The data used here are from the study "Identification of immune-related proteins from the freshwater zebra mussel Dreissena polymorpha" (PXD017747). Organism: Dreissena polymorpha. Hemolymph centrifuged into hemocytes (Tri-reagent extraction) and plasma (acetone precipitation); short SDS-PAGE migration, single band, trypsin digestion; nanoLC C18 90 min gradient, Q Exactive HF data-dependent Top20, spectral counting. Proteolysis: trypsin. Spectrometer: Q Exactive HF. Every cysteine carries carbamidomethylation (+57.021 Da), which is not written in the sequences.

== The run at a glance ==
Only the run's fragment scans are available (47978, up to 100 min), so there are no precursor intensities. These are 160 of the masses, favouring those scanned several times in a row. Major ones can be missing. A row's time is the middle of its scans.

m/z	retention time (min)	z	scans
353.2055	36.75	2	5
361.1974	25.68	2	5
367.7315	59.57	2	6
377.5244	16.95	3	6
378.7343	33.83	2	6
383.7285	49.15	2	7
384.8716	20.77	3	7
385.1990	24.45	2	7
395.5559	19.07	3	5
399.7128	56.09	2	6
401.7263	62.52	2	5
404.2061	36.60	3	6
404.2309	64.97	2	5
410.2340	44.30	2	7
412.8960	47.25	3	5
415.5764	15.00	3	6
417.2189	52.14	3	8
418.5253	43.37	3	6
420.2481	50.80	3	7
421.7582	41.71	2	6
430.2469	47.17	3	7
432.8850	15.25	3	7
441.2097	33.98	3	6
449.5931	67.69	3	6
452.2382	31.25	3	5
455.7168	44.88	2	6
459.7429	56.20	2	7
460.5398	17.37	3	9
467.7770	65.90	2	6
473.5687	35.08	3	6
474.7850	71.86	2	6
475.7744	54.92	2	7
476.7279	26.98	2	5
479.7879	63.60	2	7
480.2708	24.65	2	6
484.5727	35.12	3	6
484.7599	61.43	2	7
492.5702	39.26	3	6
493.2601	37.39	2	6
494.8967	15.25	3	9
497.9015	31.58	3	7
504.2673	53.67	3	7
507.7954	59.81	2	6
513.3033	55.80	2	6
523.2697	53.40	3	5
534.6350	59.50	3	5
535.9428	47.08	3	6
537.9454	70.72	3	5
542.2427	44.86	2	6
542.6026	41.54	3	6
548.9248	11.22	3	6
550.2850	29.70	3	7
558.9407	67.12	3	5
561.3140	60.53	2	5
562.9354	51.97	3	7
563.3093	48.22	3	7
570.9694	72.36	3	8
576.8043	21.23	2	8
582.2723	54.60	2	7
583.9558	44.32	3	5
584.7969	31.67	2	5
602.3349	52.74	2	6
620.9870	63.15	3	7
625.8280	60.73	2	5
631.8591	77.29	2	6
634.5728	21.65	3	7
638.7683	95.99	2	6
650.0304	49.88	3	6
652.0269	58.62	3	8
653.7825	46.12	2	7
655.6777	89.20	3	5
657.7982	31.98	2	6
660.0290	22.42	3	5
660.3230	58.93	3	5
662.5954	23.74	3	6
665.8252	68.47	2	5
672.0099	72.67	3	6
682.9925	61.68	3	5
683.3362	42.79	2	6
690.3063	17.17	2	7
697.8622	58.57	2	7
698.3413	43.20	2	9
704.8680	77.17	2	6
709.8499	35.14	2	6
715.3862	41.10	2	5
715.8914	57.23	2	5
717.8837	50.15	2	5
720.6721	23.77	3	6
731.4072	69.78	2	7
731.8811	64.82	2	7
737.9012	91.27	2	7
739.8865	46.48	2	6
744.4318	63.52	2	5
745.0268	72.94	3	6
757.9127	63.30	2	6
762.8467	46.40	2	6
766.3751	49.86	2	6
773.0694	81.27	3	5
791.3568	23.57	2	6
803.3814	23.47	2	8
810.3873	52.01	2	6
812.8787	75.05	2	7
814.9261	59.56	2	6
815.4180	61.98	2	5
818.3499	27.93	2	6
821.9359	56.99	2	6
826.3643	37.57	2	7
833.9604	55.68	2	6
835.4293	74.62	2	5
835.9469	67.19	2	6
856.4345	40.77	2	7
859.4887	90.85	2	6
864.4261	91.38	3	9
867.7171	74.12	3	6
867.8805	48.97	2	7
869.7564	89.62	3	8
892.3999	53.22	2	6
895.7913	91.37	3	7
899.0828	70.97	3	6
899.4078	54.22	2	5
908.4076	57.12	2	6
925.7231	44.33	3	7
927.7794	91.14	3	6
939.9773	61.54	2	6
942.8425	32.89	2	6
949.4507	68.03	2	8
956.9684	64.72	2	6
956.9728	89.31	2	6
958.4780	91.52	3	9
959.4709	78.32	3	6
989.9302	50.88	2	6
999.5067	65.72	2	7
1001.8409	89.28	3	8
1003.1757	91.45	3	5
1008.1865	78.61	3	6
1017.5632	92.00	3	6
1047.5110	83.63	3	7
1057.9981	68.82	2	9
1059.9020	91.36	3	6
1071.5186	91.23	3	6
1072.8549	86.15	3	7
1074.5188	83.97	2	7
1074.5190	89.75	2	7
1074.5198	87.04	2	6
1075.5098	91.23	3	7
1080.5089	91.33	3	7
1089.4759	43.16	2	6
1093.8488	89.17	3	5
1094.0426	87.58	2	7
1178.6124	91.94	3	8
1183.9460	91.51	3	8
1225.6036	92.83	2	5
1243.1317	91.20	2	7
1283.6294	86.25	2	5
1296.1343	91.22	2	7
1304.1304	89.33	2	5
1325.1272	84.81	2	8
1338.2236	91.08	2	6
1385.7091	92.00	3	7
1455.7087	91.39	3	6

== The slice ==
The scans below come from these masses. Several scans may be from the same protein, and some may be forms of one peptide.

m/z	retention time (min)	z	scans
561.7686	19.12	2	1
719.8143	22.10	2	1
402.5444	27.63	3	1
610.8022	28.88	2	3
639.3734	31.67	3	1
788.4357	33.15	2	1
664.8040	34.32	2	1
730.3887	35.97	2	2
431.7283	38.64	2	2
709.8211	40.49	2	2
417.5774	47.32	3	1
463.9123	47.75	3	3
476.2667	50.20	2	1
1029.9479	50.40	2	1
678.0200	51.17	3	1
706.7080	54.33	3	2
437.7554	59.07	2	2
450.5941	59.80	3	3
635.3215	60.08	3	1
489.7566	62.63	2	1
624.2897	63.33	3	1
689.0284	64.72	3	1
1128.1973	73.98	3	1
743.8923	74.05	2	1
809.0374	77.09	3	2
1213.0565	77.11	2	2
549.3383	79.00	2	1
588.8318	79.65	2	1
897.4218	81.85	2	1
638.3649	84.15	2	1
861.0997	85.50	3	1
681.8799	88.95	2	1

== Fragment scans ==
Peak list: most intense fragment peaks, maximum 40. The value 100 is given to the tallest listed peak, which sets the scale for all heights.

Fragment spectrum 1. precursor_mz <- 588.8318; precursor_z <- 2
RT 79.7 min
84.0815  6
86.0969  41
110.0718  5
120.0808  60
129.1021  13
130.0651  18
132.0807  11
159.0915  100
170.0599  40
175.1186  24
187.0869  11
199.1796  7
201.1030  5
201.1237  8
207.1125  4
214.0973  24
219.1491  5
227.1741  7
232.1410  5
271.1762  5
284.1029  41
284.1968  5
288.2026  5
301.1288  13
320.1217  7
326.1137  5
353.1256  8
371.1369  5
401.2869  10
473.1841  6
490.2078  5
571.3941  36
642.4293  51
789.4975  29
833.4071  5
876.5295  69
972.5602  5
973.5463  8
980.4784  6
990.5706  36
Peptide call: WNSFAGLLIR - 99%
Peak assignments:
84.0815  6 = n/a
86.0969  41 = immonium L/I
110.0718  5 = n/a
120.0808  60 = immonium F
129.1021  13 = n/a
130.0651  18 = n/a
132.0807  11 = n/a
159.0915  100 = immonium W
170.0599  40 = n/a
175.1186  24 = y1
187.0869  11 = n/a
199.1796  7 = int. LL-CO
201.1030  5 = n/a
201.1237  8 = n/a
207.1125  4 = n/a
214.0973  24 = n/a
219.1491  5 = n/a
227.1741  7 = int. LL
232.1410  5 = n/a
271.1762  5 = y2-NH3
284.1029  41 = b2-NH3
284.1968  5 = int. GLL
288.2026  5 = y2
301.1288  13 = b2
320.1217  7 = n/a
326.1137  5 = n/a
353.1256  8 = n/a
371.1369  5 = b3-NH3
401.2869  10 = y3
473.1841  6 = n/a
490.2078  5 = n/a
571.3941  36 = y5
642.4293  51 = y6
789.4975  29 = y7
833.4071  5 = n/a
876.5295  69 = y8
972.5602  5 = y9-H2O
973.5463  8 = y9-NH3
980.4784  6 = n/a
990.5706  36 = y9

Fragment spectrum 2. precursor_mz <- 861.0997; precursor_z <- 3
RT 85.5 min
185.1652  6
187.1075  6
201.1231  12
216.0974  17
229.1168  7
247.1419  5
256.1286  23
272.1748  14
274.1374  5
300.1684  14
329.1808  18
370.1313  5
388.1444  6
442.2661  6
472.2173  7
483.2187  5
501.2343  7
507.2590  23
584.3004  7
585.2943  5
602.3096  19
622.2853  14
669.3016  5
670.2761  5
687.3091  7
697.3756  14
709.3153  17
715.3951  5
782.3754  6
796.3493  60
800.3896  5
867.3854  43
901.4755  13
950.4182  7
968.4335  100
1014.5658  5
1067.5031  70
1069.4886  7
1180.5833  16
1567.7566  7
Peptide call: SSVSQLLWLGDNTLVTASSDCSIK - 99%
Peak assignments:
185.1652  6 = n/a
187.1075  6 = int. SV
201.1231  12 = int. VT
216.0974  17 = int. SQ
229.1168  7 = n/a
247.1419  5 = n/a
256.1286  23 = b3-H2O
272.1748  14 = int. LW-CO
274.1374  5 = b3
300.1684  14 = int. LW
329.1808  18 = int. SQL
370.1313  5 = n/a
388.1444  6 = int. GDNT
442.2661  6 = int. SQLL
472.2173  7 = int. WLGD
483.2187  5 = n/a
501.2343  7 = n/a
507.2590  23 = y4
584.3004  7 = b6-H2O
585.2943  5 = n/a
602.3096  19 = b6
622.2853  14 = y5
669.3016  5 = n/a
670.2761  5 = n/a
687.3091  7 = n/a
697.3756  14 = n/a
709.3153  17 = y6
715.3951  5 = b7
782.3754  6 = n/a
796.3493  60 = y7
800.3896  5 = n/a
867.3854  43 = y8
901.4755  13 = b8
950.4182  7 = y9-H2O
968.4335  100 = y9
1014.5658  5 = b9
1067.5031  70 = y10
1069.4886  7 = n/a
1180.5833  16 = y11
1567.7566  7 = n/a

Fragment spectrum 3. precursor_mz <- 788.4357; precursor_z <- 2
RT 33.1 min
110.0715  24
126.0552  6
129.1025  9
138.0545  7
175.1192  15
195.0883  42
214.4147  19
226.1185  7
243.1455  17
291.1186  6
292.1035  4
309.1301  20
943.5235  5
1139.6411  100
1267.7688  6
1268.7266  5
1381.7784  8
Peptide call: GHNKPVTALALSPDR - 90%
Peak assignments:
110.0715  24 = immonium H
126.0552  6 = n/a
129.1025  9 = n/a
138.0545  7 = n/a
175.1192  15 = y1
195.0883  42 = b2
214.4147  19 = n/a
226.1185  7 = n/a
243.1455  17 = int. NK
291.1186  6 = b3-H2O
292.1035  4 = b3-NH3
309.1301  20 = b3
943.5235  5 = y9
1139.6411  100 = y11
1267.7688  6 = n/a
1268.7266  5 = n/a
1381.7784  8 = y13

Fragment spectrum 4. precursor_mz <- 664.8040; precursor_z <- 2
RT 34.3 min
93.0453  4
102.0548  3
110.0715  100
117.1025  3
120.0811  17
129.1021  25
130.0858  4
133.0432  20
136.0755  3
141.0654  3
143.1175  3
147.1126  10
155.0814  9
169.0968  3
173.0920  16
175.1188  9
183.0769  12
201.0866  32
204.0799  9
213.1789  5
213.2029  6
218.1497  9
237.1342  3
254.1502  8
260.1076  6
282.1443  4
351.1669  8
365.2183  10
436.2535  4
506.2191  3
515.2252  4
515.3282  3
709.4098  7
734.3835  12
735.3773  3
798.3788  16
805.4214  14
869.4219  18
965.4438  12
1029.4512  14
Peptide call: EAVCASM[Oxidation]QAFAK - 99%
Peak assignments:
93.0453  4 = n/a
102.0548  3 = a1
110.0715  100 = n/a
117.1025  3 = n/a
120.0811  17 = immonium F
129.1021  25 = y1-H2O
130.0858  4 = y1-NH3
133.0432  20 = immonium C(cam)
136.0755  3 = n/a
141.0654  3 = n/a
143.1175  3 = n/a
147.1126  10 = y1
155.0814  9 = n/a
169.0968  3 = n/a
173.0920  16 = a2
175.1188  9 = n/a
183.0769  12 = b2-H2O
201.0866  32 = b2
204.0799  9 = n/a
213.1789  5 = n/a
213.2029  6 = n/a
218.1497  9 = y2
237.1342  3 = n/a
254.1502  8 = n/a
260.1076  6 = n/a
282.1443  4 = b3-H2O
351.1669  8 = n/a
365.2183  10 = y3
436.2535  4 = y4
506.2191  3 = y9-H2O++
515.2252  4 = y9++
515.3282  3 = n/a
709.4098  7 = n/a
734.3835  12 = y7-CH4SO
735.3773  3 = n/a
798.3788  16 = y7
805.4214  14 = y8-CH4SO
869.4219  18 = y8
965.4438  12 = y9-CH4SO
1029.4512  14 = y9

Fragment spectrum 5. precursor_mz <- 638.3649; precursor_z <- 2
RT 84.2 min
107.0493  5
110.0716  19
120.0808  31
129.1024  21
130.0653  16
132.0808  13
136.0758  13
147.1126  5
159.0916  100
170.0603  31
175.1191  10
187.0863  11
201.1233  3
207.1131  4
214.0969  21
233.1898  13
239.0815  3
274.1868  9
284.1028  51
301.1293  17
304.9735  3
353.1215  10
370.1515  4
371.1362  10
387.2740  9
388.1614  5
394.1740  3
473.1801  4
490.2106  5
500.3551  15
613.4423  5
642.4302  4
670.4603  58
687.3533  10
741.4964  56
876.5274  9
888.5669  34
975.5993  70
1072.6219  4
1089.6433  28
Compared with scan 1, this peptide measures about 99.07 Da heavier. Recurring here: scan 1's b2. Shifted by that mass: that scan's y1 to 274.1868 (y2 here), y2 to 387.2740 (y3 here), y3 to 500.3551 (y4 here), y5 to 670.4603 (y6 here), y6 to 741.4964 (y7 here).
Peptide call: WNSFAGLLIRV - 99%
Peak assignments:
107.0493  5 = n/a
110.0716  19 = n/a
120.0808  31 = immonium F
129.1024  21 = n/a
130.0653  16 = n/a
132.0808  13 = n/a
136.0758  13 = n/a
147.1126  5 = n/a
159.0916  100 = immonium W
170.0603  31 = n/a
175.1191  10 = n/a
187.0863  11 = n/a
201.1233  3 = n/a
207.1131  4 = n/a
214.0969  21 = n/a
233.1898  13 = n/a
239.0815  3 = n/a
274.1868  9 = y2
284.1028  51 = b2-NH3
301.1293  17 = b2
304.9735  3 = n/a
353.1215  10 = n/a
370.1515  4 = b3-H2O
371.1362  10 = b3-NH3
387.2740  9 = y3
388.1614  5 = b3
394.1740  3 = n/a
473.1801  4 = n/a
490.2106  5 = n/a
500.3551  15 = y4
613.4423  5 = y5
642.4302  4 = n/a
670.4603  58 = y6
687.3533  10 = n/a
741.4964  56 = y7
876.5274  9 = n/a
888.5669  34 = y8
975.5993  70 = y9
1072.6219  4 = y10-NH3
1089.6433  28 = y10

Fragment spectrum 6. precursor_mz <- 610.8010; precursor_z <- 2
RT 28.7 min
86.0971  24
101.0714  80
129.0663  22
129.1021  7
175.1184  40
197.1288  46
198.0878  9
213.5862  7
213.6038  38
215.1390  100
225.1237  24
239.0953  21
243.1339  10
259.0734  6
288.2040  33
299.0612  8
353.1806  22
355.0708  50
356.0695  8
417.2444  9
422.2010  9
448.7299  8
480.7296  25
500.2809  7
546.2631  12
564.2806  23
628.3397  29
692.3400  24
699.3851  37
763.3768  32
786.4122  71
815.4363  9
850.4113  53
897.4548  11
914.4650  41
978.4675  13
Peptide call: EIQSAQM[Oxidation]EIR - 99%
Peak assignments:
86.0971  24 = immonium L/I
101.0714  80 = immonium Q
129.0663  22 = n/a
129.1021  7 = n/a
175.1184  40 = y1
197.1288  46 = n/a
198.0878  9 = n/a
213.5862  7 = n/a
213.6038  38 = n/a
215.1390  100 = a2
225.1237  24 = b2-H2O
239.0953  21 = n/a
243.1339  10 = b2
259.0734  6 = n/a
288.2040  33 = y2
299.0612  8 = n/a
353.1806  22 = b3-H2O
355.0708  50 = n/a
356.0695  8 = n/a
417.2444  9 = y3
422.2010  9 = n/a
448.7299  8 = n/a
480.7296  25 = y8-H2O++
500.2809  7 = y4-CH4SO
546.2631  12 = n/a
564.2806  23 = y4
628.3397  29 = y5-CH4SO
692.3400  24 = y5
699.3851  37 = n/a
763.3768  32 = y6
786.4122  71 = y7-CH4SO
815.4363  9 = n/a
850.4113  53 = y7
897.4548  11 = n/a
914.4650  41 = y8-CH4SO
978.4675  13 = y8

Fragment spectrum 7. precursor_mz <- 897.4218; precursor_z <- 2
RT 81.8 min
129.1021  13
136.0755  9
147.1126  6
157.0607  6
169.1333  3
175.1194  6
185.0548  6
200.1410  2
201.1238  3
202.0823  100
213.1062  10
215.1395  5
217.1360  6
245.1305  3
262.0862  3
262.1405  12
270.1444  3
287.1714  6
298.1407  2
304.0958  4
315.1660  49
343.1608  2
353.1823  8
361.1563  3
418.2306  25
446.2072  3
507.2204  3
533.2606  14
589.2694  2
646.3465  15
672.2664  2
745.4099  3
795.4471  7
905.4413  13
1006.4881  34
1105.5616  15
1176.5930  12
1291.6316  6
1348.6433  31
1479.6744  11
Peptide call: SNLMGDAVTCVLDGVDK - 75%; or another sequence or form - 25%
Peak assignments:
129.1021  13 = y1-H2O
136.0755  9 = n/a
147.1126  6 = y1
157.0607  6 = n/a
169.1333  3 = n/a
175.1194  6 = n/a
185.0548  6 = b2-NH3
200.1410  2 = n/a
201.1238  3 = int. VT
202.0823  100 = b2
213.1062  10 = n/a
215.1395  5 = n/a
217.1360  6 = int. LM-CO
245.1305  3 = int. LM
262.0862  3 = int. TC
262.1405  12 = y2
270.1444  3 = n/a
287.1714  6 = a3
298.1407  2 = b3-NH3
304.0958  4 = int. MGD
315.1660  49 = b3
343.1608  2 = int. GDAV
353.1823  8 = n/a
361.1563  3 = int. VTC
418.2306  25 = y4
446.2072  3 = b4
507.2204  3 = n/a
533.2606  14 = y5
589.2694  2 = n/a
646.3465  15 = y6
672.2664  2 = b7-NH3
745.4099  3 = y7
795.4471  7 = n/a
905.4413  13 = y8
1006.4881  34 = y9
1105.5616  15 = y10
1176.5930  12 = y11
1291.6316  6 = y12
1348.6433  31 = y13
1479.6744  11 = y14

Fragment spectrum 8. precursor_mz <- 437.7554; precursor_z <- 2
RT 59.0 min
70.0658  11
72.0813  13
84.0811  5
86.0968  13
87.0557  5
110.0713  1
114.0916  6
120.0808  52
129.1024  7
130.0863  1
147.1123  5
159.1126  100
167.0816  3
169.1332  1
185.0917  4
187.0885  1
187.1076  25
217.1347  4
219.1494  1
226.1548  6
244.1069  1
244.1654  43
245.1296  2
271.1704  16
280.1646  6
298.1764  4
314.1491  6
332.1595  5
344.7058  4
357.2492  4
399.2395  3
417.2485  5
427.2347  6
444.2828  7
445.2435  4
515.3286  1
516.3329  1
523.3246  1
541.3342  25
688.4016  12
Peptide call: SVFPSLPK - 99%
Peak assignments:
70.0658  11 = immonium P
72.0813  13 = immonium V
84.0811  5 = immonium K-NH3
86.0968  13 = immonium L/I
87.0557  5 = n/a
110.0713  1 = n/a
114.0916  6 = n/a
120.0808  52 = immonium F
129.1024  7 = y1-H2O
130.0863  1 = y1-NH3
147.1123  5 = y1
159.1126  100 = a2
167.0816  3 = int. PS-H2O
169.1332  1 = n/a
185.0917  4 = int. PS
187.0885  1 = n/a
187.1076  25 = b2
217.1347  4 = int. FP-CO
219.1494  1 = n/a
226.1548  6 = y2-H2O
244.1069  1 = n/a
244.1654  43 = y2
245.1296  2 = int. FP
271.1704  16 = y5++
280.1646  6 = int. PSL-H2O
298.1764  4 = int. PSL
314.1491  6 = int. FPS-H2O
332.1595  5 = int. FPS
344.7058  4 = y6++
357.2492  4 = y3
399.2395  3 = n/a
417.2485  5 = n/a
427.2347  6 = n/a
444.2828  7 = y4
445.2435  4 = int. FPSL
515.3286  1 = n/a
516.3329  1 = n/a
523.3246  1 = y5-H2O
541.3342  25 = y5
688.4016  12 = y6

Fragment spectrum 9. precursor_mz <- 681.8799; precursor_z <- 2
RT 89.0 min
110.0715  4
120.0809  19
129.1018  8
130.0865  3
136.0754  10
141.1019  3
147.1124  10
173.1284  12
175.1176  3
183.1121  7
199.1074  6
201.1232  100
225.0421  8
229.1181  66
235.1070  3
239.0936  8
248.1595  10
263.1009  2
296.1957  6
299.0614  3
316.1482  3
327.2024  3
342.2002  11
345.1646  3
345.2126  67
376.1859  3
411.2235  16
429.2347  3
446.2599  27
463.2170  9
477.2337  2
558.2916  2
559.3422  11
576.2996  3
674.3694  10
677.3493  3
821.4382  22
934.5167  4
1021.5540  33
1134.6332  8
Peptide call: DLISLFDITPTK - 99%
Peak assignments:
110.0715  4 = n/a
120.0809  19 = immonium F
129.1018  8 = y1-H2O
130.0865  3 = y1-NH3
136.0754  10 = n/a
141.1019  3 = n/a
147.1124  10 = y1
173.1284  12 = n/a
175.1176  3 = n/a
183.1121  7 = n/a
199.1074  6 = int. TP
201.1232  100 = a2
225.0421  8 = n/a
229.1181  66 = b2
235.1070  3 = int. FD-CO
239.0936  8 = n/a
248.1595  10 = y2
263.1009  2 = int. FD
296.1957  6 = n/a
299.0614  3 = n/a
316.1482  3 = n/a
327.2024  3 = y3-H2O
342.2002  11 = b3
345.1646  3 = n/a
345.2126  67 = y3
376.1859  3 = int. LFD
411.2235  16 = y7++
429.2347  3 = b4
446.2599  27 = y4
463.2170  9 = int. SLFD
477.2337  2 = int. FDIT
558.2916  2 = n/a
559.3422  11 = y5
576.2996  3 = n/a
674.3694  10 = y6
677.3493  3 = n/a
821.4382  22 = y7
934.5167  4 = y8
1021.5540  33 = y9
1134.6332  8 = y10

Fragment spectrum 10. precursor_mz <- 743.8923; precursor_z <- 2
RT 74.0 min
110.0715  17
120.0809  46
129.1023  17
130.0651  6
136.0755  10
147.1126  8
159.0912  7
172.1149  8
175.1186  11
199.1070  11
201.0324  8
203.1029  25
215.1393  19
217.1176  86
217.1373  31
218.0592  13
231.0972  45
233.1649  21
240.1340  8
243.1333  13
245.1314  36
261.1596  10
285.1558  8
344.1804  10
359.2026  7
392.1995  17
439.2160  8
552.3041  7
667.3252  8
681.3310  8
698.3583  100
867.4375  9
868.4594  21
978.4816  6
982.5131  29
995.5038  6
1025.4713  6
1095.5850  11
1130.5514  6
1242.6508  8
Peptide call: MIFINGIPGANPSR - 99%
Peak assignments:
110.0715  17 = n/a
120.0809  46 = immonium F
129.1023  17 = n/a
130.0651  6 = n/a
136.0755  10 = n/a
147.1126  8 = n/a
159.0912  7 = n/a
172.1149  8 = n/a
175.1186  11 = y1
199.1070  11 = n/a
201.0324  8 = n/a
203.1029  25 = n/a
215.1393  19 = n/a
217.1176  86 = n/a
217.1373  31 = a2
218.0592  13 = n/a
231.0972  45 = n/a
233.1649  21 = int. IF-CO
240.1340  8 = n/a
243.1333  13 = n/a
245.1314  36 = b2
261.1596  10 = int. IF
285.1558  8 = int. ING
344.1804  10 = n/a
359.2026  7 = y3
392.1995  17 = b3
439.2160  8 = n/a
552.3041  7 = n/a
667.3252  8 = n/a
681.3310  8 = y7-NH3
698.3583  100 = y7
867.4375  9 = n/a
868.4594  21 = y9
978.4816  6 = n/a
982.5131  29 = y10
995.5038  6 = n/a
1025.4713  6 = n/a
1095.5850  11 = y11
1130.5514  6 = n/a
1242.6508  8 = y12
Probably mixed in: TELFQTVDLYEK, 2+, precursor 743.38. Ions: 147.1126 is y1, 231.0972 is b2, 344.1804 is b3, 439.2160 is y3, 552.3041 is y4, 667.3252 is y5, 995.5038 is y8

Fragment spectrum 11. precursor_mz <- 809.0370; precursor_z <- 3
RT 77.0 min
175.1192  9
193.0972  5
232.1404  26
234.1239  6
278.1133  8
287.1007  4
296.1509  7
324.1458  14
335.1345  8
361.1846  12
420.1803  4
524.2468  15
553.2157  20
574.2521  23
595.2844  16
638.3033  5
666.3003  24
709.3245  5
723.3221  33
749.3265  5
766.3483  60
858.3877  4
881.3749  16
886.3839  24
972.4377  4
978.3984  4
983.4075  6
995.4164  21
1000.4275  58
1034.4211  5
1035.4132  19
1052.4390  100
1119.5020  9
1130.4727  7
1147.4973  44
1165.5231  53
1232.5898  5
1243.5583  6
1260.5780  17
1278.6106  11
Peptide call: HWNDIGYNFLIGNDGNAYEGR - 99%
Peak assignments:
175.1192  9 = y1
193.0972  5 = n/a
232.1404  26 = y2
234.1239  6 = n/a
278.1133  8 = int. YN
287.1007  4 = int. GND
296.1509  7 = a2
324.1458  14 = b2
335.1345  8 = int. GYN
361.1846  12 = y3
420.1803  4 = b3-H2O
524.2468  15 = y4
553.2157  20 = b4
574.2521  23 = b9++
595.2844  16 = y5
638.3033  5 = a5
666.3003  24 = b5
709.3245  5 = y6
723.3221  33 = b6
749.3265  5 = y7-NH3
766.3483  60 = y7
858.3877  4 = a7
881.3749  16 = y8
886.3839  24 = b7
972.4377  4 = a8
978.3984  4 = y9-NH3
983.4075  6 = b8-NH3
995.4164  21 = y9
1000.4275  58 = b8
1034.4211  5 = y10-H2O
1035.4132  19 = y10-NH3
1052.4390  100 = y10
1119.5020  9 = a9
1130.4727  7 = b9-NH3
1147.4973  44 = b9
1165.5231  53 = y11
1232.5898  5 = a10
1243.5583  6 = b10-NH3
1260.5780  17 = b10
1278.6106  11 = y12

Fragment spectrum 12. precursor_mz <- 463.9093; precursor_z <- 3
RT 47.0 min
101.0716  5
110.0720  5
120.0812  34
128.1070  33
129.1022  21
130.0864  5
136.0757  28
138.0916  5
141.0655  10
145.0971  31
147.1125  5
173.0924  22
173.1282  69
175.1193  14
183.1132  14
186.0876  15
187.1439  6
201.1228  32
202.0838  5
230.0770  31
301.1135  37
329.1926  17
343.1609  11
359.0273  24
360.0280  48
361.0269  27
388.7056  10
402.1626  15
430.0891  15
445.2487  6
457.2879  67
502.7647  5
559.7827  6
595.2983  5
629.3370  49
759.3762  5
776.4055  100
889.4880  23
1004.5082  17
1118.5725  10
Peptide call: unknown

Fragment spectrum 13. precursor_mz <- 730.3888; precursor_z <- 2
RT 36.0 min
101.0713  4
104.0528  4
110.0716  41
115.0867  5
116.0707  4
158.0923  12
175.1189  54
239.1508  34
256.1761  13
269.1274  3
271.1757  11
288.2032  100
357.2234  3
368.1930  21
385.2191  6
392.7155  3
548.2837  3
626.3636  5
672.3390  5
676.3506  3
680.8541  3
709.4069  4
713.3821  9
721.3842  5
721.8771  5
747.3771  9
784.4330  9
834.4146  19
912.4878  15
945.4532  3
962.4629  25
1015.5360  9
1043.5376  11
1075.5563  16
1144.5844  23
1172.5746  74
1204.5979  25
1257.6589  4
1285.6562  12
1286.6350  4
Peptide call: VREIQSAQMEIR - 99%
Peak assignments:
101.0713  4 = immonium Q
104.0528  4 = immonium M
110.0716  41 = n/a
115.0867  5 = n/a
116.0707  4 = n/a
158.0923  12 = y1-NH3
175.1189  54 = y1
239.1508  34 = b2-NH3
256.1761  13 = b2
269.1274  3 = n/a
271.1757  11 = y2-NH3
288.2032  100 = y2
357.2234  3 = a3
368.1930  21 = b3-NH3
385.2191  6 = b3
392.7155  3 = b7++
548.2837  3 = y4
626.3636  5 = b5
672.3390  5 = y11-NH3++
676.3506  3 = y5
680.8541  3 = y11++
709.4069  4 = n/a
713.3821  9 = n/a
721.3842  5 = parent-H2O++
721.8771  5 = parent-NH3++
747.3771  9 = y6
784.4330  9 = b7
834.4146  19 = y7
912.4878  15 = b8
945.4532  3 = y8-NH3
962.4629  25 = y8
1015.5360  9 = a9
1043.5376  11 = b9
1075.5563  16 = y9
1144.5844  23 = a10
1172.5746  74 = b10
1204.5979  25 = y10
1257.6589  4 = a11
1285.6562  12 = b11
1286.6350  4 = n/a

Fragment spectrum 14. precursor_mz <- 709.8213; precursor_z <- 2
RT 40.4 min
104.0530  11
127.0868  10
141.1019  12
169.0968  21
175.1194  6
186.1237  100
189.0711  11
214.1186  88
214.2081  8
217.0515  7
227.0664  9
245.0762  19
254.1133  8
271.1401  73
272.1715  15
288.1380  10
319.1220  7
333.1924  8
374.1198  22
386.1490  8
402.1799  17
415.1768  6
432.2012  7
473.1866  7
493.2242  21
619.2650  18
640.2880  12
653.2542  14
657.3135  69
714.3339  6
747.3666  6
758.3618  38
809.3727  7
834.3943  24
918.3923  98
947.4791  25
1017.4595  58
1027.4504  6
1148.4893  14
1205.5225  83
Peptide call: NVGMVCTPQCPR - 99%
Peak assignments:
104.0530  11 = immonium M
127.0868  10 = n/a
141.1019  12 = n/a
169.0968  21 = n/a
175.1194  6 = y1
186.1237  100 = a2
189.0711  11 = int. GM
214.1186  88 = b2
214.2081  8 = n/a
217.0515  7 = n/a
227.0664  9 = n/a
245.0762  19 = n/a
254.1133  8 = b3-NH3
271.1401  73 = b3
272.1715  15 = y2
288.1380  10 = int. VGM
319.1220  7 = n/a
333.1924  8 = n/a
374.1198  22 = n/a
386.1490  8 = int. PQC
402.1799  17 = b4
415.1768  6 = y3-NH3
432.2012  7 = y3
473.1866  7 = n/a
493.2242  21 = n/a
619.2650  18 = n/a
640.2880  12 = y5-NH3
653.2542  14 = n/a
657.3135  69 = y5
714.3339  6 = n/a
747.3666  6 = n/a
758.3618  38 = y6
809.3727  7 = n/a
834.3943  24 = n/a
918.3923  98 = y7
947.4791  25 = n/a
1017.4595  58 = y8
1027.4504  6 = n/a
1148.4893  14 = n/a
1205.5225  83 = y10

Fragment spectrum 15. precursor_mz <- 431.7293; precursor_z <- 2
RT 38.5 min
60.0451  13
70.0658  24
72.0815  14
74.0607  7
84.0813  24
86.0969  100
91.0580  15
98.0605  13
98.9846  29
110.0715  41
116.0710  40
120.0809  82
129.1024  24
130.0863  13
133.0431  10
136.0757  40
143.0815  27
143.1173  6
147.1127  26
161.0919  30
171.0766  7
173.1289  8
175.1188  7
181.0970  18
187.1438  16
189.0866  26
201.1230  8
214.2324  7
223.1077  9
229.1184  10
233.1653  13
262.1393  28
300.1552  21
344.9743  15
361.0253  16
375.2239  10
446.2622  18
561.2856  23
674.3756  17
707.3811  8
Peptide call: STLDALDK - 99%
Peak assignments:
60.0451  13 = a1
70.0658  24 = n/a
72.0815  14 = n/a
74.0607  7 = immonium T
84.0813  24 = immonium K-NH3
86.0969  100 = immonium L/I
91.0580  15 = n/a
98.0605  13 = n/a
98.9846  29 = n/a
110.0715  41 = n/a
116.0710  40 = n/a
120.0809  82 = n/a
129.1024  24 = y1-H2O
130.0863  13 = y1-NH3
133.0431  10 = n/a
136.0757  40 = n/a
143.0815  27 = n/a
143.1173  6 = n/a
147.1127  26 = y1
161.0919  30 = a2
171.0766  7 = b2-H2O
173.1289  8 = n/a
175.1188  7 = n/a
181.0970  18 = n/a
187.1438  16 = n/a
189.0866  26 = b2
201.1230  8 = n/a
214.2324  7 = n/a
223.1077  9 = n/a
229.1184  10 = n/a
233.1653  13 = n/a
262.1393  28 = y2
300.1552  21 = int. LDA
344.9743  15 = n/a
361.0253  16 = n/a
375.2239  10 = y3
446.2622  18 = y4
561.2856  23 = y5
674.3756  17 = y6
707.3811  8 = n/a

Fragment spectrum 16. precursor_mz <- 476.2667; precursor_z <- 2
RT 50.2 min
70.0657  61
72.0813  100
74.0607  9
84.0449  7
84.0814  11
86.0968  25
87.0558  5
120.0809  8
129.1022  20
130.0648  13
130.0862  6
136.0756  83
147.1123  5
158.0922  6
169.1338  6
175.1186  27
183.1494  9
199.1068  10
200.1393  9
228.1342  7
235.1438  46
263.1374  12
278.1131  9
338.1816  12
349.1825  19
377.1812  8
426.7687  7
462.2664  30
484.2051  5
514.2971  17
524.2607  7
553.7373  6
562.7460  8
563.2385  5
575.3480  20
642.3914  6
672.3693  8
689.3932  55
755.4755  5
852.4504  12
Peptide call: VYNLLSSR - 99%
Peak assignments:
70.0657  61 = n/a
72.0813  100 = immonium V
74.0607  9 = n/a
84.0449  7 = n/a
84.0814  11 = n/a
86.0968  25 = immonium L/I
87.0558  5 = immonium N
120.0809  8 = n/a
129.1022  20 = n/a
130.0648  13 = n/a
130.0862  6 = n/a
136.0756  83 = immonium Y
147.1123  5 = n/a
158.0922  6 = y1-NH3
169.1338  6 = n/a
175.1186  27 = y1
183.1494  9 = n/a
199.1068  10 = n/a
200.1393  9 = int. NL-CO
228.1342  7 = int. NL
235.1438  46 = a2
263.1374  12 = b2
278.1131  9 = int. YN
338.1816  12 = n/a
349.1825  19 = y3
377.1812  8 = b3
426.7687  7 = n/a
462.2664  30 = y4
484.2051  5 = n/a
514.2971  17 = n/a
524.2607  7 = n/a
553.7373  6 = n/a
562.7460  8 = n/a
563.2385  5 = n/a
575.3480  20 = y5
642.3914  6 = n/a
672.3693  8 = b6-H2O
689.3932  55 = y6
755.4755  5 = n/a
852.4504  12 = y7

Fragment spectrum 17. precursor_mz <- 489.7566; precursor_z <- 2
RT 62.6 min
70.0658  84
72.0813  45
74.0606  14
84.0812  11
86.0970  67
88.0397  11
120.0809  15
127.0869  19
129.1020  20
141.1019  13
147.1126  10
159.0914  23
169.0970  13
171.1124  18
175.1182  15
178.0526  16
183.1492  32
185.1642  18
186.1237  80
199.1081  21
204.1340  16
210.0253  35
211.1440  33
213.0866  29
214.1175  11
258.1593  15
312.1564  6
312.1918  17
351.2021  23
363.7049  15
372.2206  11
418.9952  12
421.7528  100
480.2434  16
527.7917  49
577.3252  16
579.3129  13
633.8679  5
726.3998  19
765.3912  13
Peptide call: NVWVEFGK - 99%
Peak assignments:
70.0658  84 = n/a
72.0813  45 = immonium V
74.0606  14 = n/a
84.0812  11 = immonium K-NH3
86.0970  67 = n/a
88.0397  11 = n/a
120.0809  15 = immonium F
127.0869  19 = n/a
129.1020  20 = y1-H2O
141.1019  13 = n/a
147.1126  10 = y1
159.0914  23 = immonium W
169.0970  13 = n/a
171.1124  18 = n/a
175.1182  15 = n/a
178.0526  16 = n/a
183.1492  32 = n/a
185.1642  18 = n/a
186.1237  80 = a2
199.1081  21 = n/a
204.1340  16 = y2
210.0253  35 = n/a
211.1440  33 = n/a
213.0866  29 = n/a
214.1175  11 = b2
258.1593  15 = n/a
312.1564  6 = n/a
312.1918  17 = n/a
351.2021  23 = y3
363.7049  15 = n/a
372.2206  11 = n/a
418.9952  12 = n/a
421.7528  100 = n/a
480.2434  16 = y4
527.7917  49 = n/a
577.3252  16 = n/a
579.3129  13 = y5
633.8679  5 = n/a
726.3998  19 = n/a
765.3912  13 = y6

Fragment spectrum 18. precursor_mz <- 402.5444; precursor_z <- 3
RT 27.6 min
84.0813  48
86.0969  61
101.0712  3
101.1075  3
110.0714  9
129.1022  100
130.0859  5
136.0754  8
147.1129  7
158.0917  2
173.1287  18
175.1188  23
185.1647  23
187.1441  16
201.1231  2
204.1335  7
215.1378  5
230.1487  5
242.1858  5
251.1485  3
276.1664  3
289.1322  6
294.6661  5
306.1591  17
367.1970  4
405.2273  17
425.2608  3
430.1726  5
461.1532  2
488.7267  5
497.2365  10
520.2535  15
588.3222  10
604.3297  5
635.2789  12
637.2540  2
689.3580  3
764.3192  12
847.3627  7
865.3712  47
Peptide call: VIKTEDDVMR - 99%
Peak assignments:
84.0813  48 = immonium K-NH3
86.0969  61 = immonium L/I
101.0712  3 = n/a
101.1075  3 = immonium K
110.0714  9 = n/a
129.1022  100 = n/a
130.0859  5 = n/a
136.0754  8 = n/a
147.1129  7 = n/a
158.0917  2 = y1-NH3
173.1287  18 = n/a
175.1188  23 = y1
185.1647  23 = a2
187.1441  16 = n/a
201.1231  2 = n/a
204.1335  7 = n/a
215.1378  5 = n/a
230.1487  5 = int. KT
242.1858  5 = int. IK
251.1485  3 = n/a
276.1664  3 = n/a
289.1322  6 = y2-NH3
294.6661  5 = n/a
306.1591  17 = y2
367.1970  4 = n/a
405.2273  17 = y3
425.2608  3 = n/a
430.1726  5 = n/a
461.1532  2 = int. TEDD
488.7267  5 = y8-NH3++
497.2365  10 = y8++
520.2535  15 = y4
588.3222  10 = n/a
604.3297  5 = n/a
635.2789  12 = y5
637.2540  2 = n/a
689.3580  3 = n/a
764.3192  12 = y6
847.3627  7 = y7-H2O
865.3712  47 = y7

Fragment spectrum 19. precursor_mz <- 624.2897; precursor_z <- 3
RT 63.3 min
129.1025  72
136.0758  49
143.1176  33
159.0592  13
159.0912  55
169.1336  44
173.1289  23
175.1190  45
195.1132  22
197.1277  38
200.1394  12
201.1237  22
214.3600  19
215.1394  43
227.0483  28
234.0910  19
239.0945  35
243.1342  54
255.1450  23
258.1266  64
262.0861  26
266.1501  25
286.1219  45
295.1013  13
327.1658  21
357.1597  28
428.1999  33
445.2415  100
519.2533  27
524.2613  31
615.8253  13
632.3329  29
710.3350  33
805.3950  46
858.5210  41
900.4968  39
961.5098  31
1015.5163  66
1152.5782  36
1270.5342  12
Peptide call: TCPGTAMHN[Deamidated]EIISWPR - 90%
Peak assignments:
129.1025  72 = n/a
136.0758  49 = n/a
143.1176  33 = n/a
159.0592  13 = n/a
159.0912  55 = immonium W
169.1336  44 = n/a
173.1289  23 = n/a
175.1190  45 = y1
195.1132  22 = n/a
197.1277  38 = n/a
200.1394  12 = n/a
201.1237  22 = n/a
214.3600  19 = n/a
215.1394  43 = n/a
227.0483  28 = n/a
234.0910  19 = a2
239.0945  35 = n/a
243.1342  54 = n/a
255.1450  23 = y2-NH3
258.1266  64 = n/a
262.0861  26 = b2
266.1501  25 = n/a
286.1219  45 = n/a
295.1013  13 = n/a
327.1658  21 = int. PGTA
357.1597  28 = n/a
428.1999  33 = n/a
445.2415  100 = n/a
519.2533  27 = n/a
524.2613  31 = n/a
615.8253  13 = n/a
632.3329  29 = n/a
710.3350  33 = n/a
805.3950  46 = y14++
858.5210  41 = n/a
900.4968  39 = y7
961.5098  31 = n/a
1015.5163  66 = y8
1152.5782  36 = y9
1270.5342  12 = n/a

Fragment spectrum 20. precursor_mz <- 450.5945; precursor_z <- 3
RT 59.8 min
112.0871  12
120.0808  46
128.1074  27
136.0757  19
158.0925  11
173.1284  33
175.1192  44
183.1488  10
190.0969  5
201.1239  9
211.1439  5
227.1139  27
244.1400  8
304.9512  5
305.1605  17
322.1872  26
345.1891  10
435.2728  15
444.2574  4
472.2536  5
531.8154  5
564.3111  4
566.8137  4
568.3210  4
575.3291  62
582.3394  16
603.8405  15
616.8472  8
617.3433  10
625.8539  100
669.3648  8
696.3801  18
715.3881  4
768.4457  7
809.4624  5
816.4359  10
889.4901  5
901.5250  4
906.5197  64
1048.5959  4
Peptide call: ITSRPVNFIFR - 75%; or another sequence or form - 25%
Peak assignments:
112.0871  12 = immonium R-NH3
120.0808  46 = immonium F
128.1074  27 = n/a
136.0757  19 = n/a
158.0925  11 = y1-NH3
173.1284  33 = n/a
175.1192  44 = y1
183.1488  10 = n/a
190.0969  5 = n/a
201.1239  9 = n/a
211.1439  5 = n/a
227.1139  27 = n/a
244.1400  8 = n/a
304.9512  5 = n/a
305.1605  17 = y2-NH3
322.1872  26 = y2
345.1891  10 = int. TSR
435.2728  15 = y3
444.2574  4 = n/a
472.2536  5 = n/a
531.8154  5 = n/a
564.3111  4 = n/a
566.8137  4 = n/a
568.3210  4 = y9++
575.3291  62 = n/a
582.3394  16 = y4
603.8405  15 = n/a
616.8472  8 = n/a
617.3433  10 = n/a
625.8539  100 = n/a
669.3648  8 = n/a
696.3801  18 = y5
715.3881  4 = n/a
768.4457  7 = b7
809.4624  5 = n/a
816.4359  10 = n/a
889.4901  5 = n/a
901.5250  4 = n/a
906.5197  64 = n/a
1048.5959  4 = y8

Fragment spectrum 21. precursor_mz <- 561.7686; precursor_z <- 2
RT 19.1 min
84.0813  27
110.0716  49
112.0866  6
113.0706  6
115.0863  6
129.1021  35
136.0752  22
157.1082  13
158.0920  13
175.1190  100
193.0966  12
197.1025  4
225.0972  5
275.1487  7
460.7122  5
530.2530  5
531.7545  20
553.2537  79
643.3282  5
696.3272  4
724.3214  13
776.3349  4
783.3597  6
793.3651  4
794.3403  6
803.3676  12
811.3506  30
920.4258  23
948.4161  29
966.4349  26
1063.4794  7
Peptide call: RYCLMSHR - 99%
Peak assignments:
84.0813  27 = n/a
110.0716  49 = immonium H
112.0866  6 = immonium R-NH3
113.0706  6 = n/a
115.0863  6 = n/a
129.1021  35 = n/a
136.0752  22 = immonium Y
157.1082  13 = y1-H2O
158.0920  13 = y1-NH3
175.1190  100 = y1
193.0966  12 = n/a
197.1025  4 = int. SH-CO
225.0972  5 = int. SH
275.1487  7 = n/a
460.7122  5 = n/a
530.2530  5 = y4
531.7545  20 = n/a
553.2537  79 = parent-NH3++
643.3282  5 = y5
696.3272  4 = a5
724.3214  13 = b5
776.3349  4 = n/a
783.3597  6 = a6
793.3651  4 = n/a
794.3403  6 = b6-NH3
803.3676  12 = y6
811.3506  30 = b6
920.4258  23 = a7
948.4161  29 = b7
966.4349  26 = y7
1063.4794  7 = n/a

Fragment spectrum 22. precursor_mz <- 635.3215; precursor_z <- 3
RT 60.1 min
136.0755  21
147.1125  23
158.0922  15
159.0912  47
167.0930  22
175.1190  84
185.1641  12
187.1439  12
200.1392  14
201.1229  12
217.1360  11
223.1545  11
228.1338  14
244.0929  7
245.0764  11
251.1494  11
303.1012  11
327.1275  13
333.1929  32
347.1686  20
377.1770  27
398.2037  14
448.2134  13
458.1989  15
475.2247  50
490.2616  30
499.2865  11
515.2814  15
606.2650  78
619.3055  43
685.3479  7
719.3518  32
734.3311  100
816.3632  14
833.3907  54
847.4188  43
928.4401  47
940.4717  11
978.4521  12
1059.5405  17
Peptide call: ETNVKVESALNLMQGDR - 90%
Peak assignments:
136.0755  21 = n/a
147.1125  23 = n/a
158.0922  15 = y1-NH3
159.0912  47 = n/a
167.0930  22 = n/a
175.1190  84 = y1
185.1641  12 = n/a
187.1439  12 = n/a
200.1392  14 = n/a
201.1229  12 = n/a
217.1360  11 = n/a
223.1545  11 = n/a
228.1338  14 = n/a
244.0929  7 = n/a
245.0764  11 = n/a
251.1494  11 = n/a
303.1012  11 = n/a
327.1275  13 = b3-H2O
333.1929  32 = n/a
347.1686  20 = y3
377.1770  27 = n/a
398.2037  14 = n/a
448.2134  13 = n/a
458.1989  15 = y4-NH3
475.2247  50 = y4
490.2616  30 = n/a
499.2865  11 = n/a
515.2814  15 = n/a
606.2650  78 = y5
619.3055  43 = n/a
685.3479  7 = n/a
719.3518  32 = y6
734.3311  100 = n/a
816.3632  14 = y7-NH3
833.3907  54 = y7
847.4188  43 = n/a
928.4401  47 = n/a
940.4717  11 = b9-H2O
978.4521  12 = n/a
1059.5405  17 = n/a
Probably mixed in: KQELGEQDMIDELSDR, 3+, precursor 635.97. Ions: 377.1770 is y3, 490.2616 is y4, 499.2865 is b4, 619.3055 is y5, 685.3479 is b6, 734.3311 is y6, 847.4188 is y7, 928.4401 is b8, 978.4521 is y8

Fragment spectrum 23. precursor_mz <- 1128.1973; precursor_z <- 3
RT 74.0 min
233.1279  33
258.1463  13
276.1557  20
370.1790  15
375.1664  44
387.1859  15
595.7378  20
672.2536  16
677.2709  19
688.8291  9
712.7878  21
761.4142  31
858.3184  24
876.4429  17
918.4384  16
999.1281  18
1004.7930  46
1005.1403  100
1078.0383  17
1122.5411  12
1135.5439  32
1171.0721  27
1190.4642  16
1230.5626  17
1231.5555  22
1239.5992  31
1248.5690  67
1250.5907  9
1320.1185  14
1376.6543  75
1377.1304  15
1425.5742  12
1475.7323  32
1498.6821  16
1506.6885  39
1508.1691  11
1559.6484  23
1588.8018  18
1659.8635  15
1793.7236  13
Peptide call: unknown

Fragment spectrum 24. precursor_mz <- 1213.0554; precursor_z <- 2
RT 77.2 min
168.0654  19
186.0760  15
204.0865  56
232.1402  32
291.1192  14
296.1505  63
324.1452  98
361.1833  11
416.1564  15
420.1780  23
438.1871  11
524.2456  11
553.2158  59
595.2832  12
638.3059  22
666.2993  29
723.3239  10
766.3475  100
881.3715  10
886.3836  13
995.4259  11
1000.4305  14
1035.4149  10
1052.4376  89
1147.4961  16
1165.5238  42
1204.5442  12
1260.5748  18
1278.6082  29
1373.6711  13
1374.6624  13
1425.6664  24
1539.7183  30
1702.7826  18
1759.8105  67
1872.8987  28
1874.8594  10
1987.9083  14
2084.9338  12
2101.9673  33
Same neutral mass as scan 11, at another charge and at about the same time. Shared peaks include scan 11's y4, y5, y7, y8, y9, y10, y11 and y12.
Peptide call: HWNDIGYNFLIGNDGNAYEGR - 99%
Peak assignments:
168.0654  19 = n/a
186.0760  15 = n/a
204.0865  56 = n/a
232.1402  32 = y2
291.1192  14 = n/a
296.1505  63 = a2
324.1452  98 = b2
361.1833  11 = y3
416.1564  15 = int. WND
420.1780  23 = b3-H2O
438.1871  11 = b3
524.2456  11 = y4
553.2158  59 = b4
595.2832  12 = y5
638.3059  22 = a5
666.2993  29 = b5
723.3239  10 = b6
766.3475  100 = y7
881.3715  10 = y8
886.3836  13 = b7
995.4259  11 = y9
1000.4305  14 = b8
1035.4149  10 = y10-NH3
1052.4376  89 = y10
1147.4961  16 = b9
1165.5238  42 = y11
1204.5442  12 = parent-NH3++
1260.5748  18 = b10
1278.6082  29 = y12
1373.6711  13 = b11
1374.6624  13 = n/a
1425.6664  24 = y13
1539.7183  30 = y14
1702.7826  18 = y15
1759.8105  67 = y16
1872.8987  28 = y17
1874.8594  10 = n/a
1987.9083  14 = y18
2084.9338  12 = y19-NH3
2101.9673  33 = y19

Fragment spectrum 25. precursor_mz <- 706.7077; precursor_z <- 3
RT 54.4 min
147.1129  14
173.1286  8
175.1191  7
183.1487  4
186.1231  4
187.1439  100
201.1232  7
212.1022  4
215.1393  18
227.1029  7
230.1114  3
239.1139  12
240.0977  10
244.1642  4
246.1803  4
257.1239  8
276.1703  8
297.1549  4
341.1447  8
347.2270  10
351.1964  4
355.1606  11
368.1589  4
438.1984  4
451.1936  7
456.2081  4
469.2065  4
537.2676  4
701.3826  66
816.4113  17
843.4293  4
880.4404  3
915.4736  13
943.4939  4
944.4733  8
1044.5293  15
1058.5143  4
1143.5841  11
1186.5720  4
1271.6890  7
Peptide call: TLQQQTFKVEVDPEQTVK - 99%
Peak assignments:
147.1129  14 = y1
173.1286  8 = int. TV-CO
175.1191  7 = n/a
183.1487  4 = n/a
186.1231  4 = n/a
187.1439  100 = a2
201.1232  7 = int. TV
212.1022  4 = int. QT-H2O
215.1393  18 = b2
227.1029  7 = int. PE
230.1114  3 = int. QT
239.1139  12 = n/a
240.0977  10 = n/a
244.1642  4 = n/a
246.1803  4 = y2
257.1239  8 = int. QQ
276.1703  8 = int. FK
297.1549  4 = n/a
341.1447  8 = n/a
347.2270  10 = y3
351.1964  4 = y6++
355.1606  11 = int. PEQ
368.1589  4 = n/a
438.1984  4 = n/a
451.1936  7 = n/a
456.2081  4 = int. PEQT
469.2065  4 = n/a
537.2676  4 = n/a
701.3826  66 = y6
816.4113  17 = y7
843.4293  4 = n/a
880.4404  3 = n/a
915.4736  13 = y8
943.4939  4 = y16-H2O++
944.4733  8 = n/a
1044.5293  15 = y9
1058.5143  4 = n/a
1143.5841  11 = y10
1186.5720  4 = n/a
1271.6890  7 = y11

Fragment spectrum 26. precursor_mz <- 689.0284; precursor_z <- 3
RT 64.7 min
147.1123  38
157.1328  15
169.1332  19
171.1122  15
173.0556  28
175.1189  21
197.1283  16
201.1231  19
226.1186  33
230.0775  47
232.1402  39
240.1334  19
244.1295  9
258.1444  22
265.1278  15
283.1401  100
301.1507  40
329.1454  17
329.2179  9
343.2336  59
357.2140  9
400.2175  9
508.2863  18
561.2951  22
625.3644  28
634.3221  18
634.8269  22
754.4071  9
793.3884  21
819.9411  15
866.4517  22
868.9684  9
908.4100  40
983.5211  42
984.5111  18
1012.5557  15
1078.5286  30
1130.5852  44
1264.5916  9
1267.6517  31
Peptide call: GDGVVTGVIHFTQEGPGAPVK - 99%
Peak assignments:
147.1123  38 = y1
157.1328  15 = n/a
169.1332  19 = n/a
171.1122  15 = n/a
173.0556  28 = b2
175.1189  21 = n/a
197.1283  16 = n/a
201.1231  19 = n/a
226.1186  33 = int. PGA
230.0775  47 = b3
232.1402  39 = n/a
240.1334  19 = int. VTG-H2O
244.1295  9 = n/a
258.1444  22 = int. VTG
265.1278  15 = n/a
283.1401  100 = int. GPGA
301.1507  40 = a4
329.1454  17 = b4
329.2179  9 = n/a
343.2336  59 = y3
357.2140  9 = int. GVVT
400.2175  9 = n/a
508.2863  18 = n/a
561.2951  22 = n/a
625.3644  28 = y7
634.3221  18 = y12++
634.8269  22 = y12++ 13C
754.4071  9 = y8
793.3884  21 = n/a
819.9411  15 = n/a
866.4517  22 = n/a
868.9684  9 = y17++
908.4100  40 = n/a
983.5211  42 = y10
984.5111  18 = n/a
1012.5557  15 = n/a
1078.5286  30 = n/a
1130.5852  44 = y11
1264.5916  9 = n/a
1267.6517  31 = y12

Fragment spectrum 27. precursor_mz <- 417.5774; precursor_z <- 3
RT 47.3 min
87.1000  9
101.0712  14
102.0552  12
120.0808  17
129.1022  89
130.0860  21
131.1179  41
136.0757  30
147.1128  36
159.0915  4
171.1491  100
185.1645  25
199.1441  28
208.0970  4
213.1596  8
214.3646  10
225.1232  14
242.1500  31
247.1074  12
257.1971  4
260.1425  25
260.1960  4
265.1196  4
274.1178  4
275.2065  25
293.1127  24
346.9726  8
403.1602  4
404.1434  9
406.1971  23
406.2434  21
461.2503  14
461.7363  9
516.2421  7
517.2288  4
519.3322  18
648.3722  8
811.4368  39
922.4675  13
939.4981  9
Peptide call: VVLQYEIMKK - 99%
Peak assignments:
87.1000  9 = n/a
101.0712  14 = immonium Q
102.0552  12 = immonium E
120.0808  17 = n/a
129.1022  89 = y1-H2O
130.0860  21 = y1-NH3
131.1179  41 = n/a
136.0757  30 = immonium Y
147.1128  36 = y1
159.0915  4 = n/a
171.1491  100 = a2
185.1645  25 = int. VL-CO
199.1441  28 = b2
208.0970  4 = n/a
213.1596  8 = int. VL
214.3646  10 = n/a
225.1232  14 = n/a
242.1500  31 = int. LQ
247.1074  12 = n/a
257.1971  4 = y2-H2O
260.1425  25 = int. MK
260.1960  4 = n/a
265.1196  4 = int. YE-CO
274.1178  4 = n/a
275.2065  25 = y2
293.1127  24 = int. YE
346.9726  8 = n/a
403.1602  4 = n/a
404.1434  9 = n/a
406.1971  23 = int. YEI
406.2434  21 = y3
461.2503  14 = y7-H2O++
461.7363  9 = y7-NH3++
516.2421  7 = n/a
517.2288  4 = n/a
519.3322  18 = y4
648.3722  8 = y5
811.4368  39 = y6
922.4675  13 = y7-NH3
939.4981  9 = y7

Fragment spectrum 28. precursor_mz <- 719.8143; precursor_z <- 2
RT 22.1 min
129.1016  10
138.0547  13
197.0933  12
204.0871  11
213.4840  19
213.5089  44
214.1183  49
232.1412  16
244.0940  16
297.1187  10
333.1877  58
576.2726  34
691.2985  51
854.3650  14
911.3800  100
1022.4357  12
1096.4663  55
Peptide call: VNEGQGYDQN[Deamidated]TGR - 95%
Peak assignments:
129.1016  10 = n/a
138.0547  13 = n/a
197.0933  12 = b2-NH3
204.0871  11 = n/a
213.4840  19 = n/a
213.5089  44 = n/a
214.1183  49 = b2
232.1412  16 = y2
244.0940  16 = int. NE
297.1187  10 = n/a
333.1877  58 = y3
576.2726  34 = y5
691.2985  51 = y6
854.3650  14 = y7
911.3800  100 = y8
1022.4357  12 = n/a
1096.4663  55 = y10

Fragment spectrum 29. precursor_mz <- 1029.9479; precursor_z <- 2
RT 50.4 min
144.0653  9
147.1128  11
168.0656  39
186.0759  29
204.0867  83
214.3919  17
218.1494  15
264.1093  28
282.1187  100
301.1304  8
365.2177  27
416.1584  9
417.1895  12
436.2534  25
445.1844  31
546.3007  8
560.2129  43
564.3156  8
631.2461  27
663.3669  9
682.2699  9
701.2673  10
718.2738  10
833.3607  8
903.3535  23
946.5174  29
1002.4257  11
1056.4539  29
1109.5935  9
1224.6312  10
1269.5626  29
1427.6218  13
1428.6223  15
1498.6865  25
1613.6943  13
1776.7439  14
Peptide call: SGHFETAEAVCASM[Oxidation]QAFAK via the M+1 peak - 55%; or SGHFETAEAVCASM[Oxidation]Q[Deamidated]AFAK - 30%; or another sequence or form - 15%
The extra dalton could be deamidation or an isotope peak.
Peak assignments, taking the likeliest candidate:
144.0653  9 = n/a
147.1128  11 = y1
168.0656  39 = n/a
186.0759  29 = n/a
204.0867  83 = n/a
214.3919  17 = n/a
218.1494  15 = y2
264.1093  28 = b3-H2O
282.1187  100 = b3
301.1304  8 = n/a
365.2177  27 = y3
416.1584  9 = n/a
417.1895  12 = n/a
436.2534  25 = y4
445.1844  31 = n/a
546.3007  8 = n/a
560.2129  43 = n/a
564.3156  8 = y5
631.2461  27 = n/a
663.3669  9 = n/a
682.2699  9 = n/a
701.2673  10 = n/a
718.2738  10 = n/a
833.3607  8 = n/a
903.3535  23 = n/a
946.5174  29 = n/a
1002.4257  11 = n/a
1056.4539  29 = n/a
1109.5935  9 = n/a
1224.6312  10 = n/a
1269.5626  29 = n/a
1427.6218  13 = n/a
1428.6223  15 = n/a
1498.6865  25 = n/a
1613.6943  13 = n/a
1776.7439  14 = n/a

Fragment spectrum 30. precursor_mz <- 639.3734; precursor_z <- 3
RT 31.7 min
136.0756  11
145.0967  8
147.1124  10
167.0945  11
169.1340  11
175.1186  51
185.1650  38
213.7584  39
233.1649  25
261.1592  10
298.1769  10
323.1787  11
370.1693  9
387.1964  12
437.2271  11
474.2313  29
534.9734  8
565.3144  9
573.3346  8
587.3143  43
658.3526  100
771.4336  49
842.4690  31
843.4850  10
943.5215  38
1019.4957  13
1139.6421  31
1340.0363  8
Compared with scan 3, this peptide measures about 340.24 Da heavier. The peaks in common include scan 3's y1, y9 and y11.
Peptide call: VLKGHNKPVTALALSPDR - 99%
Peak assignments:
136.0756  11 = n/a
145.0967  8 = n/a
147.1124  10 = n/a
167.0945  11 = n/a
169.1340  11 = n/a
175.1186  51 = y1
185.1650  38 = a2
213.7584  39 = n/a
233.1649  25 = n/a
261.1592  10 = n/a
298.1769  10 = int. PVT
323.1787  11 = n/a
370.1693  9 = y3-NH3
387.1964  12 = y3
437.2271  11 = int. KGHN
474.2313  29 = y4
534.9734  8 = n/a
565.3144  9 = n/a
573.3346  8 = b11++
587.3143  43 = y5
658.3526  100 = y6
771.4336  49 = y7
842.4690  31 = y8
843.4850  10 = y16-H2O++
943.5215  38 = y9
1019.4957  13 = n/a
1139.6421  31 = y11
1340.0363  8 = n/a

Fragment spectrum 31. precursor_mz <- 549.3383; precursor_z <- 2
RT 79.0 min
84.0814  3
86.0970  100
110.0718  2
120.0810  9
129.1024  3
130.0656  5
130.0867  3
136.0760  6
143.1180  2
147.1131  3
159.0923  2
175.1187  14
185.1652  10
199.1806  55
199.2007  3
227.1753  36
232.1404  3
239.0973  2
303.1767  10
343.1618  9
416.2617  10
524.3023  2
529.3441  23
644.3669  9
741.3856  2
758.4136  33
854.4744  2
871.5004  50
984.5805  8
Peptide call: ILLNDLLAGR - 99%
Peak assignments:
84.0814  3 = n/a
86.0970  100 = immonium L/I
110.0718  2 = n/a
120.0810  9 = n/a
129.1024  3 = n/a
130.0656  5 = n/a
130.0867  3 = n/a
136.0760  6 = n/a
143.1180  2 = n/a
147.1131  3 = n/a
159.0923  2 = n/a
175.1187  14 = y1
185.1652  10 = n/a
199.1806  55 = a2
199.2007  3 = n/a
227.1753  36 = b2
232.1404  3 = y2
239.0973  2 = n/a
303.1767  10 = y3
343.1618  9 = int. LND
416.2617  10 = y4
524.3023  2 = n/a
529.3441  23 = y5
644.3669  9 = y6
741.3856  2 = y7-NH3
758.4136  33 = y7
854.4744  2 = y8-NH3
871.5004  50 = y8
984.5805  8 = y9

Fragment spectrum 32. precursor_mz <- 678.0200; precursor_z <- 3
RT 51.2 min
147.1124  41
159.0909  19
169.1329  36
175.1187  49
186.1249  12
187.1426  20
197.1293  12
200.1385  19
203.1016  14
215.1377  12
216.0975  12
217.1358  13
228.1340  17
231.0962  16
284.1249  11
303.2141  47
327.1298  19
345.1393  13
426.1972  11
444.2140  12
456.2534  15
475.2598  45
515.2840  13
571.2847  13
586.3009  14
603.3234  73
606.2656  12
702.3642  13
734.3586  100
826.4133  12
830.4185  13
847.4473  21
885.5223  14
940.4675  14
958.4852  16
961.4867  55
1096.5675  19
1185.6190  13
Compared with scan 22, this peptide measures about 128.10 Da heavier. Moved by the same mass: that scan's y1 to 303.2141 (y2 here), y3 to 475.2598 (y4 here), y4 to 603.3234 (y5 here), y5 to 734.3586 (y6 here), y6 to 847.4473 (y7 here).
Peptide call: ETNVKVESALNLMQGDRK - 99%
Peak assignments:
147.1124  41 = y1
159.0909  19 = n/a
169.1329  36 = n/a
175.1187  49 = n/a
186.1249  12 = n/a
187.1426  20 = n/a
197.1293  12 = n/a
200.1385  19 = int. LN-CO
203.1016  14 = a2
215.1377  12 = n/a
216.0975  12 = int. TN
217.1358  13 = n/a
228.1340  17 = int. LN
231.0962  16 = b2
284.1249  11 = n/a
303.2141  47 = y2
327.1298  19 = b3-H2O
345.1393  13 = b3
426.1972  11 = b4-H2O
444.2140  12 = b4
456.2534  15 = n/a
475.2598  45 = y4
515.2840  13 = n/a
571.2847  13 = n/a
586.3009  14 = y5-NH3
603.3234  73 = y5
606.2656  12 = n/a
702.3642  13 = n/a
734.3586  100 = y6
826.4133  12 = n/a
830.4185  13 = y7-NH3
847.4473  21 = y7
885.5223  14 = n/a
940.4675  14 = b9-H2O
958.4852  16 = b9
961.4867  55 = y8
1096.5675  19 = n/a
1185.6190  13 = b11

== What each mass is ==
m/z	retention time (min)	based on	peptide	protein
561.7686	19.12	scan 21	RYCLMSHR	Peptidoglycan-recognition protein (A0A9D4CSJ6)
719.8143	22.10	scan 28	VNEGQGYDQN[Deamidated]TGR	C1q domain-containing protein (A0A9D4GDI4)
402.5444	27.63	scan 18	VIKTEDDVMR	Actin-interacting protein 1 (A0A9D4BL51)
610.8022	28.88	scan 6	EIQSAQM[Oxidation]EIR	Peptidoglycan-recognition protein (A0A9D4CSJ6)
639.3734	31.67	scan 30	VLKGHNKPVTALALSPDR	Actin-interacting protein 1 (A0A9D4BL51)
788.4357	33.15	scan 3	GHNKPVTALALSPDR	Actin-interacting protein 1 (A0A9D4BL51)
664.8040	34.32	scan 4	EAVCASM[Oxidation]QAFAK	C1q domain-containing protein (A0A9D4GEL6)
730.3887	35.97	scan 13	VREIQSAQMEIR	Peptidoglycan-recognition protein (A0A9D4CSJ6)
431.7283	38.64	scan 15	STLDALDK	a variant or close relative of C1q domain-containing protein (A0A9D4GDI4)
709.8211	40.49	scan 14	NVGMVCTPQCPR	Uncharacterized protein (A0A9D4L074)
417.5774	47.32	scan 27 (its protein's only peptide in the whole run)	VVLQYEIMKK	Uncharacterized protein (A0A9D4K225) (rests on one peptide)
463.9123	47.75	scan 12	unassigned	-
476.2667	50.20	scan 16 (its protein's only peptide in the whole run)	VYNLLSSR	Uncharacterized protein (A0A9D4DI20) (rests on one peptide)
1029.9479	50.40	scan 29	SGHFETAEAVCASM[Oxidation]QAFAK via the M+1 peak (uncertain)	C1q domain-containing protein (A0A9D4GEL6)
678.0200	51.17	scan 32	ETNVKVESALNLMQGDRK	C1q domain-containing protein (A0A9D4GDI4)
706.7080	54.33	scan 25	TLQQQTFKVEVDPEQTVK	UV excision repair protein RAD23 (A0A9D4BJI7)
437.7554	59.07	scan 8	SVFPSLPK	Actin-interacting protein 1 (A0A9D4BL51)
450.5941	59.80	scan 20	ITSRPVNFIFR (uncertain)	-
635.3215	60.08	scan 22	ETNVKVESALNLMQGDR	C1q domain-containing protein (A0A9D4GDI4)
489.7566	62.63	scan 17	NVWVEFGK	Aminotransferase class I/classII large domain-containing protein (A0A9D4FMR8)
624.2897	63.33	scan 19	TCPGTAMHN[Deamidated]EIISWPR	Peptidoglycan-recognition protein (A0A9D4CSJ6)
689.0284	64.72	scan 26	GDGVVTGVIHFTQEGPGAPVK	Superoxide dismutase [Cu-Zn] (A0A9D4CZC2)
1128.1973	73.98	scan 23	unassigned	-
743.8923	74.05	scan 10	MIFINGIPGANPSR	Galectin (A0A9D4H550)
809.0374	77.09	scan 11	HWNDIGYNFLIGNDGNAYEGR	Peptidoglycan-recognition protein (A0A9D4CSJ6)
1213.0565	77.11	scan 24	HWNDIGYNFLIGNDGNAYEGR	Peptidoglycan-recognition protein (A0A9D4CSJ6)
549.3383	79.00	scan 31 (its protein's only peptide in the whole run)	ILLNDLLAGR	Receptor ligand binding region domain-containing protein (A0A9D4N4C7) (rests on one peptide)
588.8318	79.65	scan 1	WNSFAGLLIR	C1q domain-containing protein (A0A9D4GEL6)
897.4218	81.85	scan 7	SNLMGDAVTCVLDGVDK (uncertain)	-
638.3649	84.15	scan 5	WNSFAGLLIRV	C1q domain-containing protein (A0A9D4GEL6)
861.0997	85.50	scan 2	SSVSQLLWLGDNTLVTASSDCSIK	Actin-interacting protein 1 (A0A9D4BL51)
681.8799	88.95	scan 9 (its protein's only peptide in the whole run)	DLISLFDITPTK	VWFA domain-containing protein (A0A9D4KCK5) (rests on one peptide)

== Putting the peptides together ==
- Scans 1, 4, 5 and 29: 4 peptides of C1q domain-containing protein (DPMN_144285, A0A9D4GEL6). These scans cover residues 75-93 and 121-131 of its 131 residues.
- Scans 2, 3, 8, 18 and 30: 5 peptides of Actin-interacting protein 1 (DPMN_067176, A0A9D4BL51). These scans cover residues 8-15, 318-335, 482-491 and 578-601 of its 607 residues.
- Scans 6, 11, 13, 19, 21 and 24: 5 peptides of Peptidoglycan-recognition protein (DPMN_056893, A0A9D4CSJ6). These scans cover residues 71-103, 157-164 and 170-185 of its 190 residues.
- Scans 15, 22, 28 and 32: 4 peptides of C1q domain-containing protein (DPMN_143351, A0A9D4GDI4) or of its close relatives.